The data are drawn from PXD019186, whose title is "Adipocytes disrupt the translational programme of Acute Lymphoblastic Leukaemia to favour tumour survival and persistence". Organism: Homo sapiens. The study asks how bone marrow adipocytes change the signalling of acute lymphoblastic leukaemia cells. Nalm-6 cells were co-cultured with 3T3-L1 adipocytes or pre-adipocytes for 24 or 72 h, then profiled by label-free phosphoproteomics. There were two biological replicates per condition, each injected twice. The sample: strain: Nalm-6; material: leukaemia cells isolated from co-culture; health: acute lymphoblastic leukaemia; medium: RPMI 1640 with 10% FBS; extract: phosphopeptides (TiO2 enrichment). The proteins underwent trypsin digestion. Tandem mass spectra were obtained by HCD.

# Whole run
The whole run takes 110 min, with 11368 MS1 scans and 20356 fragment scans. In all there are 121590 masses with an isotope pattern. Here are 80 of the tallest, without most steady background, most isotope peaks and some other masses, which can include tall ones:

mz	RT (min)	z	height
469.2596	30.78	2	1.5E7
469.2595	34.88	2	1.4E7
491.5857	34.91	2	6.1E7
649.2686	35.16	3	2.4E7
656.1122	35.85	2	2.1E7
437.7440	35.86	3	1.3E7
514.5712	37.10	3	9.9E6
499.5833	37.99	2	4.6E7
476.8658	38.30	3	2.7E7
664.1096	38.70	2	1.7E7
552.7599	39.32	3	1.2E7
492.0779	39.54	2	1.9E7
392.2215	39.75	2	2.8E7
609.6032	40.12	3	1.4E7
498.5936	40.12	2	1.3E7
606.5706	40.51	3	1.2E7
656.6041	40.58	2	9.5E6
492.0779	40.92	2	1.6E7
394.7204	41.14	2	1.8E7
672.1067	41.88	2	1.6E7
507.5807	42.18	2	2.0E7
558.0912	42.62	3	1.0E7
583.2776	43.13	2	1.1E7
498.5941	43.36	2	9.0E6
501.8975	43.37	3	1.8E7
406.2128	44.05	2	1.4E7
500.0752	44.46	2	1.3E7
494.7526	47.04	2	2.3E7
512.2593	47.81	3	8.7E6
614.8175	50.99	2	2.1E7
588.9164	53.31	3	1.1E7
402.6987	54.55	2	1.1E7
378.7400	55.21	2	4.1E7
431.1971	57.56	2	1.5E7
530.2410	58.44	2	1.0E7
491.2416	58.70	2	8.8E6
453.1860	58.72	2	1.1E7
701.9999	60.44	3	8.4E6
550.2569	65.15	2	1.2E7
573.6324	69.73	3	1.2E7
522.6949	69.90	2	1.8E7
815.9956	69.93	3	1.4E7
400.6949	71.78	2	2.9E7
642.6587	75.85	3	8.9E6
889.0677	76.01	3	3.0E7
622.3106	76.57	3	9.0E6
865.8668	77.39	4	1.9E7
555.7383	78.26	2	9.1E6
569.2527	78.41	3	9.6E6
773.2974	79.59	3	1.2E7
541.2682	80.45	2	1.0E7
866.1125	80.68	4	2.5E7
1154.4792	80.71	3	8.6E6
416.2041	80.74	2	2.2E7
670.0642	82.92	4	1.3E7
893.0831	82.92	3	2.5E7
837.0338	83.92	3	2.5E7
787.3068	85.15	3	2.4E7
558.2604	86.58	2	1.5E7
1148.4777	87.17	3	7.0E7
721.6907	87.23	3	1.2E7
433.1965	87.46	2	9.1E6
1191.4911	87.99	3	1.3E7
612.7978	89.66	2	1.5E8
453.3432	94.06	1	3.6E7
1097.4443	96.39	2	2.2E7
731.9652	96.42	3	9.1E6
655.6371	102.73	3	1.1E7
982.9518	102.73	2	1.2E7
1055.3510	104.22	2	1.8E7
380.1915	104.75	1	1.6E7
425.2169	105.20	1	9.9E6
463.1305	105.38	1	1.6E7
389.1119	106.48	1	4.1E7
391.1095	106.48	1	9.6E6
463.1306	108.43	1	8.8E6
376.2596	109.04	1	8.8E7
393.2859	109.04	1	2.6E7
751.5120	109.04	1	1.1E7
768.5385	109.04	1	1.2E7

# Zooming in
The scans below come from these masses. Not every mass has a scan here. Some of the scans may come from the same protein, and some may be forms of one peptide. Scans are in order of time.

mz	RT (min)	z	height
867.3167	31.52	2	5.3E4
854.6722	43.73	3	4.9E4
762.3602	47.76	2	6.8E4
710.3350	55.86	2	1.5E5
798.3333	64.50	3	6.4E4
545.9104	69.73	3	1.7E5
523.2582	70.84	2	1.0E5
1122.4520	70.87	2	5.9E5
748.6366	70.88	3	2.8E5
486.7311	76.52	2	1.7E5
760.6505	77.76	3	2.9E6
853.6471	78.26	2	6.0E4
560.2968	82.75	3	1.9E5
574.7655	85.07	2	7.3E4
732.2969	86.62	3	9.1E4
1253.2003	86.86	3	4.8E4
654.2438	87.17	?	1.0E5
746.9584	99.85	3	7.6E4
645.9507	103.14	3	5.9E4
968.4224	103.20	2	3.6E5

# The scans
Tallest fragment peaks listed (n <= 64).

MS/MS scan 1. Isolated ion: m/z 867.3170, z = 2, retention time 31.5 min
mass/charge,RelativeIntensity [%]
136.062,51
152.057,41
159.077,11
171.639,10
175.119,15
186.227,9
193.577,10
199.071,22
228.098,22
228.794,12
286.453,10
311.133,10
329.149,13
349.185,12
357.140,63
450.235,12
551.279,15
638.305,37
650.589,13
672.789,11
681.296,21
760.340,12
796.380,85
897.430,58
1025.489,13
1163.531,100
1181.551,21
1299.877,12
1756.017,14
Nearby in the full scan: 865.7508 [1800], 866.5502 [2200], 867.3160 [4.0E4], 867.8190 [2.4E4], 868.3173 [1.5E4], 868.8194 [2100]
Best match: TGS[Phospho]ESS[Phospho]QTGTSTTSSR (confidence 60%) or TGS[Phospho]ES[Phospho]SQTGTSTTSSR (confidence 35%)
The fragments leave the site open.
Peak identities (best match): b2+ = 159.077; y1+ = 175.119; b3-H3PO4+ = 228.098; y3+ = 349.185; b4-H3PO4+ = 357.140; y4+ = 450.235; y5+ = 551.279; y6+ = 638.305; y8+ = 796.380; y9+ = 897.430; y10+ = 1025.489; y12-H3PO4+ = 1181.551

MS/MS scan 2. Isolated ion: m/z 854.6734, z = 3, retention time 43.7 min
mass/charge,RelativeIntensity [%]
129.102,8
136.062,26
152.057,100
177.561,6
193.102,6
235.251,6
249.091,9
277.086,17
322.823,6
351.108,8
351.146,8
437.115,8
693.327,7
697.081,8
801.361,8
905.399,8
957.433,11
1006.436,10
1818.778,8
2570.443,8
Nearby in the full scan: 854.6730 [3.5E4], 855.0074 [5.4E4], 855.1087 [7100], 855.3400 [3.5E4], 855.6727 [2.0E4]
Best match: M[Oxidation]EC[Carbamidomethyl]NPSQVNGSRNS[Phospho]PDEC[Carbamidomethyl]SVAK (confidence 65%) or M[Oxidation]EC[Carbamidomethyl]NPSQVNGS[Phospho]RNSPDEC[Carbamidomethyl]SVAK (confidence 15%) or M[Oxidation]EC[Carbamidomethyl]NPS[Phospho]QVNGSRNSPDEC[Carbamidomethyl]SVAK (confidence 10%)
The fragments leave the site open.
Peak identities (best match): y1-H2O+ = 129.102; a2+ = 249.091; b2+ = 277.086; b3+ = 437.115; y6+ = 693.327; y15-H3PO4++ = 801.361; y8+ = 905.399; y18-H3PO4++ = 957.433; y18++ = 1006.436

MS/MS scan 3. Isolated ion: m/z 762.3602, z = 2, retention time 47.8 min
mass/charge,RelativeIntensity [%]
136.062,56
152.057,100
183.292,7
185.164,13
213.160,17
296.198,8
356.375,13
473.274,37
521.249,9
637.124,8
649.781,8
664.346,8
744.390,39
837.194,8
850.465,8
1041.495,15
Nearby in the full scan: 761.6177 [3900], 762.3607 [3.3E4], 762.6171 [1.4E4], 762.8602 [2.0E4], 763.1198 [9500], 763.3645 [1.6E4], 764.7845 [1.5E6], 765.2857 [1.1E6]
Best match: VLTANS[Phospho]NPSSPSAAK (confidence 85%)
Peak identities: a2+ = 185.164; b2+ = 213.160; b3-H2O+ = 296.198; y5+ = 473.274; y11-H3PO4++ = 521.249; y8+ = 744.390; y11-H3PO4+ = 1041.495

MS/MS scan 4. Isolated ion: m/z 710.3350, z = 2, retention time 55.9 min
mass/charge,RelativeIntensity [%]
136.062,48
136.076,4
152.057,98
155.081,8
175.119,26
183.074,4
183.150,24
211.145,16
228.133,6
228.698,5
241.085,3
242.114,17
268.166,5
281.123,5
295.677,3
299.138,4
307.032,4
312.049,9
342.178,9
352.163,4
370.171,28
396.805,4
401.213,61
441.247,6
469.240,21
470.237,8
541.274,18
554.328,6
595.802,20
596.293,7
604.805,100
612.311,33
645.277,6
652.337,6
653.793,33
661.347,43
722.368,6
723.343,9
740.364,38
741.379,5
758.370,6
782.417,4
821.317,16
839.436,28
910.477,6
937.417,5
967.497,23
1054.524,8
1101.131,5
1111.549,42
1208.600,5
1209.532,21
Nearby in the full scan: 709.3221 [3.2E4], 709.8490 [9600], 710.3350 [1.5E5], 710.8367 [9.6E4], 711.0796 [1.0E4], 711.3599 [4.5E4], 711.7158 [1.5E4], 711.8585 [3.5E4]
Best match: LPGSGAVQAAS[Phospho]PER (confidence 99%)
Peak identities: PG internal = 155.081; y1+ = 175.119; a2+ = 183.150; b2+ = 211.145; VQ internal = 228.133; PGS internal = 242.114; b3+ = 268.166; PGSG internal = 299.138; PGSGA internal = 370.171; y3+ = 401.213; PGSGAV internal = 469.240; y4-H3PO4+ = 470.237; y5-H3PO4+ = 541.274; y13-H3PO4++ = 604.805; y6-H3PO4+ = 612.311; y13-NH3++ = 645.277; y13++ = 653.793; p-H3PO4++ = 661.347; y7-H3PO4+ = 740.364; y7-NH3+ = 821.317; y8-H3PO4+ = 839.436; y9-H3PO4+ = 910.477; y8+ = 937.417; y10-H3PO4+ = 967.497; y11-H3PO4+ = 1054.524; y12-H3PO4+ = 1111.549; y13-H3PO4+ = 1208.600; y12+ = 1209.532

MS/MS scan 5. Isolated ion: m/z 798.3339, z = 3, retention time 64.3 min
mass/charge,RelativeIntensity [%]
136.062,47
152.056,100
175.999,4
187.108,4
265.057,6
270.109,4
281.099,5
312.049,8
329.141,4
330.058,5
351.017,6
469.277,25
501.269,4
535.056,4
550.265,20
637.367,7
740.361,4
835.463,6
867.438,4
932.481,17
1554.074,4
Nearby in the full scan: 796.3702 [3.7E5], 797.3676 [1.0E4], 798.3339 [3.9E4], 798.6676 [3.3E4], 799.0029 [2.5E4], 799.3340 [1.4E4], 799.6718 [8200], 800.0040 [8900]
Best match: ESAAPAS[Phospho]PAPS[Phospho]PAPS[Phospho]PTPAPPQK (confidence 35%) or ES[Phospho]AAPASPAPS[Phospho]PAPS[Phospho]PTPAPPQK (confidence 10%) or ES[Phospho]AAPAS[Phospho]PAPSPAPS[Phospho]PTPAPPQK (confidence 5%)
The fragments leave the site open.
Peak identities (best match): b3-H2O+ = 270.109; y4+ = 469.277; y10-H3PO4++ = 501.269; y10++ = 550.265; y6+ = 637.367; y8+ = 835.463

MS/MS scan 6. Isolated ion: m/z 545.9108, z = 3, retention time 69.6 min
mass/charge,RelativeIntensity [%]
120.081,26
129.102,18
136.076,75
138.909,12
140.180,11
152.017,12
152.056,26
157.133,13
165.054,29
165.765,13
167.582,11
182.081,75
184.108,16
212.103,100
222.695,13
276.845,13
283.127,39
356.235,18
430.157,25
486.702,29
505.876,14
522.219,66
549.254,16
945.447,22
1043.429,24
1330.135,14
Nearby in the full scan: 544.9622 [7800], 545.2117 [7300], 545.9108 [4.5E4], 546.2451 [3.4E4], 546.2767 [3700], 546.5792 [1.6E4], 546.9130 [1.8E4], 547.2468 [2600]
Best match: ARHDS[Phospho]PDLAPNVTY (confidence 90%)
Peak identities: Y immonium = 136.076; y1+ = 182.081; PN-CO internal = 184.108; PN internal = 212.103; y2+ = 283.127; b7++ = 430.157; b8++ = 486.702; b9++ = 522.219; b5-H3PO4+ = 549.254; b9-H3PO4+ = 945.447; b9+ = 1043.429

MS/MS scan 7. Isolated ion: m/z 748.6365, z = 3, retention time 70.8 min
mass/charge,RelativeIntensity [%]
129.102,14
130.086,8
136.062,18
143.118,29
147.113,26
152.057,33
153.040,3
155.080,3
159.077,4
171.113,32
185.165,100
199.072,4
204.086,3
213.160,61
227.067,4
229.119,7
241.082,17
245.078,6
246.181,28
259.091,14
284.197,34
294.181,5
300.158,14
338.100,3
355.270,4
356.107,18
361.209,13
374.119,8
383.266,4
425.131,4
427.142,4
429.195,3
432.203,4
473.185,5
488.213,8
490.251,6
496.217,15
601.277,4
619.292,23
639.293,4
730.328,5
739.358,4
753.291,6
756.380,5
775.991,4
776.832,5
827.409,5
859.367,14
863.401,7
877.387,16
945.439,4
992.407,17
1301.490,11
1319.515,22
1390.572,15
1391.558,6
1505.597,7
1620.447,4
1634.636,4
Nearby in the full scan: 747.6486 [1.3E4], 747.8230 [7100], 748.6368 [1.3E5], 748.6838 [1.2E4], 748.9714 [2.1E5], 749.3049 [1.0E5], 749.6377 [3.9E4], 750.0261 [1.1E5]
Best match: LVAVEEDAES[Phospho]EDEEEEDVK (confidence 99%)
Peak identities: y1-H2O+ = 129.102; y1-NH3+ = 130.086; VA-CO internal = 143.118; y1+ = 147.113; VA internal = 171.113; a2+ = 185.165; b2+ = 213.160; ED-H2O internal = 227.067; VE internal = 229.119; EE-H2O internal = 241.082; ED internal = 245.078; y2+ = 246.181; EE internal = 259.091; b3+ = 284.197; AVE internal = 300.158; a4+ = 355.270; EED-H2O internal = 356.107; y3+ = 361.209; EED internal = 374.119; b4+ = 383.266; AVEE internal = 429.195; VEED internal = 473.185; y4+ = 490.251; y5-H2O+ = 601.277; y5+ = 619.292; y6-H2O+ = 730.328; y13-H3PO4++ = 753.291; b7+ = 756.380; b8+ = 827.409; y7-H2O+ = 859.367; y7+ = 877.387; y8+ = 992.407; y11-H3PO4+ = 1319.515

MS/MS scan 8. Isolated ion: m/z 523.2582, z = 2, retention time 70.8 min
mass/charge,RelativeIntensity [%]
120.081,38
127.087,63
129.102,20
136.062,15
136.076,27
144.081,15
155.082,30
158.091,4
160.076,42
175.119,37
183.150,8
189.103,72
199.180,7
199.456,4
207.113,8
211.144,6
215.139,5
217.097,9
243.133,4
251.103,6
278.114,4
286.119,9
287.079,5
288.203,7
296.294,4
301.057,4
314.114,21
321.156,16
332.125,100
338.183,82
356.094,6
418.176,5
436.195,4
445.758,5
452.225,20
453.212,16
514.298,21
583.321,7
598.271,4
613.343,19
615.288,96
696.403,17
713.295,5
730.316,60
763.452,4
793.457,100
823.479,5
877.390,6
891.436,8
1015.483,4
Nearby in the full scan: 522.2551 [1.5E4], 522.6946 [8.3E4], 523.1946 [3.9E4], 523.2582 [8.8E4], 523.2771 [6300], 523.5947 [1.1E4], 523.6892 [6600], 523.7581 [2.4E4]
Best match: none found

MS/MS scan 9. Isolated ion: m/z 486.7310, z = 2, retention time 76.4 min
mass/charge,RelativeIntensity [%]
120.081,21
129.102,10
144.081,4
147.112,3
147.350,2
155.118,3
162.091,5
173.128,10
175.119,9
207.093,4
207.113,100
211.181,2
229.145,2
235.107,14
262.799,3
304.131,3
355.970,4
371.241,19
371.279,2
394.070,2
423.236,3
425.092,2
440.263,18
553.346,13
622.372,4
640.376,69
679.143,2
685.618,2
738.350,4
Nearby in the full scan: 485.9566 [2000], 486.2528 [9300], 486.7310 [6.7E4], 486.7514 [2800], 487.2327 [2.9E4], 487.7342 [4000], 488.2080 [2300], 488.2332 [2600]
Best match: SFSIS[Phospho]PVR (confidence 95%)
Peak identities: F immonium = 120.081; y1+ = 175.119; a2+ = 207.113; b2+ = 235.107; b3-H2O+ = 304.131; y3+ = 371.241; y4-H3PO4+ = 440.263; y5-H3PO4+ = 553.346; y6-H3PO4+ = 640.376; y6+ = 738.350

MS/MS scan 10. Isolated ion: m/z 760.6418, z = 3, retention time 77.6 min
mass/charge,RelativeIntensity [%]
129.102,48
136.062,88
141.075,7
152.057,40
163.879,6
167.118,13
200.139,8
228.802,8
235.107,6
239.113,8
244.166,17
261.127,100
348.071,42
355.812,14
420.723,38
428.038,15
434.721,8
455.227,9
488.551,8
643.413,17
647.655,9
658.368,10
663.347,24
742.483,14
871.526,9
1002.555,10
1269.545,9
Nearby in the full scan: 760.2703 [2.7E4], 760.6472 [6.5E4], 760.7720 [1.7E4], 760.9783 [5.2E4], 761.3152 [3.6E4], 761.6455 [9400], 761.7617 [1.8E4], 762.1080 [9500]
Best match: SGS[Phospho]PS[Phospho]DNSGAEEMEVSLAKPK (confidence 25%) or SGS[Phospho]PSDNS[Phospho]GAEEMEVSLAKPK (confidence 20%) or S[Phospho]GS[Phospho]PSDNSGAEEMEVSLAKPK (confidence 20%) or SGSPS[Phospho]DNS[Phospho]GAEEMEVSLAKPK (confidence 10%)
The fragments leave the site open.
Peak identities (best match): y1-H2O+ = 129.102; y2+ = 244.166; y6+ = 643.413; y7+ = 742.483; y8+ = 871.526

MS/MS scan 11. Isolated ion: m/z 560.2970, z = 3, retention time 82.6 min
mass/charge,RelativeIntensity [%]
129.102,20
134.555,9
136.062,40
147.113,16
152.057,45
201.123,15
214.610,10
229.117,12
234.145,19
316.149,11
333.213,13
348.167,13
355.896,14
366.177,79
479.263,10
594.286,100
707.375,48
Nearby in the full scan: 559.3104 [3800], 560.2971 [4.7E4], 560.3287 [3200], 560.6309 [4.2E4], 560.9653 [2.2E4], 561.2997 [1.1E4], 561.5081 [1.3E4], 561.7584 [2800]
Best match: DIHLDLPSNNNLVSK (confidence 99%)
Peak identities: y1-H2O+ = 129.102; y1+ = 147.113; a2+ = 201.123; b2+ = 229.117; y2+ = 234.145; y3+ = 333.213; b3-H2O+ = 348.167; b3+ = 366.177; b4+ = 479.263; b5+ = 594.286; b6+ = 707.375

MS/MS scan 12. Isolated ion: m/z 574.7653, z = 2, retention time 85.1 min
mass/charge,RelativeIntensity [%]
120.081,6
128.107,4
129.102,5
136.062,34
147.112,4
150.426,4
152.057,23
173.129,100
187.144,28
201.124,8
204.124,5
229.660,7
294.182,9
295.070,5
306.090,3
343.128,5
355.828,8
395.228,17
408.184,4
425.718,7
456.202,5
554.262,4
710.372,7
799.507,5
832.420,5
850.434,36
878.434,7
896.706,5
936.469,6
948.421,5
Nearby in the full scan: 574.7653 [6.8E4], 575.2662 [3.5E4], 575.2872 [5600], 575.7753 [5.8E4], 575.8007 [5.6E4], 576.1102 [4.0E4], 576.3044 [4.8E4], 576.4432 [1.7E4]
Best match: SIS[Phospho]ASDLTFK (confidence 90%) or SISAS[Phospho]DLTFK (confidence 5%)
The fragments leave the site open.
Peak identities (best match): F immonium = 120.081; y1-H2O+ = 129.102; y1+ = 147.112; a2+ = 173.129; b2+ = 201.124; y2+ = 294.182; y3+ = 395.228; y8-H3PO4++ = 425.718; y6+ = 710.372; y8-H3PO4+ = 850.434; y8+ = 948.421

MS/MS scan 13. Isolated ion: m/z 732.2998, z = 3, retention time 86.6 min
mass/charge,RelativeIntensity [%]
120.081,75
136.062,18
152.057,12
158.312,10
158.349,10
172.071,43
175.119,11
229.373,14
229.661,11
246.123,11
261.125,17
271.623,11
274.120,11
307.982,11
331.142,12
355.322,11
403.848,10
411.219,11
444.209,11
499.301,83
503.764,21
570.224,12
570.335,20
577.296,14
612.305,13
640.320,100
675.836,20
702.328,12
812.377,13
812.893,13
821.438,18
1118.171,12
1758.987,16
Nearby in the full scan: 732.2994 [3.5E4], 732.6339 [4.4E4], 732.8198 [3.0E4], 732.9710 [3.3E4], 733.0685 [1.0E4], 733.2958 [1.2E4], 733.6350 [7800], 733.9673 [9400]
Best match: GNFGGS[Phospho]FAGS[Phospho]FGGAGGHAPGVAR (confidence 90%)
Peak identities: F immonium = 120.081; b2+ = 172.071; y1+ = 175.119; y9++ = 411.219; y5+ = 499.301; y12++ = 503.764; y6+ = 570.335; y13++ = 577.296; y15-H3PO4++ = 640.320; y16-H3PO4++ = 675.836; y9+ = 821.438

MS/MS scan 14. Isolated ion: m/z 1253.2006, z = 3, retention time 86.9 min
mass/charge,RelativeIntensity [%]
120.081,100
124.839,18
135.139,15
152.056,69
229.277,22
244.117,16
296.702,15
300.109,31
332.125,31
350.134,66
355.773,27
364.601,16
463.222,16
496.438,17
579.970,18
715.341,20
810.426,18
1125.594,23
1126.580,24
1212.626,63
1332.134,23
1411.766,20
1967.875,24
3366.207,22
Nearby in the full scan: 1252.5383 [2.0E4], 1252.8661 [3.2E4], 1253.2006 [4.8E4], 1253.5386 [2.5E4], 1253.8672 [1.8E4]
Best match: no peptide assigned

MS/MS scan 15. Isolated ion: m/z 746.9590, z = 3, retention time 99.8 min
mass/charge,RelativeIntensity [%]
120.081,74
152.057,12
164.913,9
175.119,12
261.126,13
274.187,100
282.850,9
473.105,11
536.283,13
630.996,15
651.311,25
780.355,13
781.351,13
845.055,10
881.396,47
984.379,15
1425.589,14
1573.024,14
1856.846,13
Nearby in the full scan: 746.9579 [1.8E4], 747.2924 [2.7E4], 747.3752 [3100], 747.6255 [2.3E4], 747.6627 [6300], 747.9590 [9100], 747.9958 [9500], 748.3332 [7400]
Best match: T[Phospho]PEELDDSDFETEDFDVR (confidence 70%) or TPEELDDS[Phospho]DFETEDFDVR (confidence 20%)
The fragments leave the site open.
Peak identities (best match): F immonium = 120.081; y1+ = 175.119; y2+ = 274.187; y4+ = 536.283; y5+ = 651.311; y6+ = 780.355; y7+ = 881.396; b9-H3PO4+ = 984.379

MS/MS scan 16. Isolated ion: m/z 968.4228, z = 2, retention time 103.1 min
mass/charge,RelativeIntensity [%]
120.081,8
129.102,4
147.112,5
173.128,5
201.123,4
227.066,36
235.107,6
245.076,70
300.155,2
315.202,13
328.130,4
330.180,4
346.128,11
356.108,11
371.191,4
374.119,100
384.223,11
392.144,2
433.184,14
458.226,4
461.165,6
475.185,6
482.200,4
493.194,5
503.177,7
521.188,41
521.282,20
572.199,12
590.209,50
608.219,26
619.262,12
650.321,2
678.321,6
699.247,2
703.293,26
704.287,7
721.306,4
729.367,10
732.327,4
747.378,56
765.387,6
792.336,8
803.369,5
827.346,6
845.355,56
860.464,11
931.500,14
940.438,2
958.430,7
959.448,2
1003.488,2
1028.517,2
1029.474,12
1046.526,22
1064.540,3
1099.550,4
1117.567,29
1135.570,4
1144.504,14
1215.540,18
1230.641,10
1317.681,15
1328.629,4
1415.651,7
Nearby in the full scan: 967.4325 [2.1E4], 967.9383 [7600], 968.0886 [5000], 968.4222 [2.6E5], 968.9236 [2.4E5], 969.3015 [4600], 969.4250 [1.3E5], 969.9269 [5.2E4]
Best match: [Acetyl]-SDEFSLADALPEHS[Phospho]PAK (confidence 99%)
Peak identities: F immonium = 120.081; y1-H2O+ = 129.102; y1+ = 147.112; y2-NH3+ = 201.123; b2-H2O+ = 227.066; FS internal = 235.107; b2+ = 245.076; LAD internal = 300.155; y3+ = 315.202; a3+ = 346.128; b3-H2O+ = 356.108; LADA internal = 371.191; b3+ = 374.119; y4-H3PO4+ = 384.223; DEF internal = 392.144; y4+ = 482.200; a4+ = 493.194; b4-H2O+ = 503.177; b4+ = 521.188; y5-H3PO4+ = 521.282; b5-H2O+ = 590.209; b5+ = 608.219; y5+ = 619.262; y6-H3PO4+ = 650.321; PEHS[Phospho]PA internal = 699.247; b6-H2O+ = 703.293; b6+ = 721.306; y7-H3PO4+ = 747.378; b7+ = 792.336; y7-H2O+ = 827.346; y7+ = 845.355; y8-H3PO4+ = 860.464; y9-H3PO4+ = 931.500; y8+ = 958.430; y9+ = 1029.474; y10-H3PO4+ = 1046.526; y11-H3PO4+ = 1117.567; y10+ = 1144.504; y11+ = 1215.540; y12-H3PO4+ = 1230.641; y13-H3PO4+ = 1317.681; y12+ = 1328.629; y13+ = 1415.651

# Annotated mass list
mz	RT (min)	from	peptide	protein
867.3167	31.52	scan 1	TGS[Phospho]ESS[Phospho]QTGTSTTSSR (site uncertain)	EIF4B
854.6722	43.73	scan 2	M[Oxidation]EC[Carbamidomethyl]NPSQVNGSRNS[Phospho]PDEC[Carbamidomethyl]SVAK (site uncertain)	ERG
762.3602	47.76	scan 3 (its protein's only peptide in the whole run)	VLTANS[Phospho]NPSSPSAAK	MRGBP (rests on one peptide)
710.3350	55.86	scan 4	LPGSGAVQAAS[Phospho]PER	YRDC
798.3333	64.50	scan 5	ESAAPAS[Phospho]PAPS[Phospho]PAPS[Phospho]PTPAPPQK (only a guess)	MAP7D1, if the peptide is right
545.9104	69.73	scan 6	ARHDS[Phospho]PDLAPNVTY	BUD13
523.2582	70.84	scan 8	not assigned	-
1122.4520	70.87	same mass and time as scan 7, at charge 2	LVAVEEDAES[Phospho]EDEEEEDVK	NPM1
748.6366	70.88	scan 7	LVAVEEDAES[Phospho]EDEEEEDVK	NPM1
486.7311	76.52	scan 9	SFSIS[Phospho]PVR	SON
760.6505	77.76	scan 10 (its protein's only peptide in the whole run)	SGS[Phospho]PS[Phospho]DNSGAEEMEVSLAKPK (only a guess)	AKT1, if the peptide is right (rests on one peptide)
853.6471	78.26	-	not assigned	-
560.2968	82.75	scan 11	DIHLDLPSNNNLVSK	SON
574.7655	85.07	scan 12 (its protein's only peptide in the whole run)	SIS[Phospho]ASDLTFK (site uncertain)	CCDC18 (rests on one peptide)
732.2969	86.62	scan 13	GNFGGS[Phospho]FAGS[Phospho]FGGAGGHAPGVAR	HNRNPM
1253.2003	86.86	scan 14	not assigned	-
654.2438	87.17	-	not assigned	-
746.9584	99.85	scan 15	T[Phospho]PEELDDSDFETEDFDVR (site uncertain)	CTNNA1
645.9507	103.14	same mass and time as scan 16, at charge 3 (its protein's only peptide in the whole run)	[Acetyl]-SDEFSLADALPEHS[Phospho]PAK	MAPK1IP1L (rests on one peptide)
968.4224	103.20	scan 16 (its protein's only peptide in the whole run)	[Acetyl]-SDEFSLADALPEHS[Phospho]PAK	MAPK1IP1L (rests on one peptide)

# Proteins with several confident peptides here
- Scans 9 and 11: 2 peptides of Protein SON (SON, P18583). These scans cover residues 1663-1677 and 2009-2016 of its 2426 residues.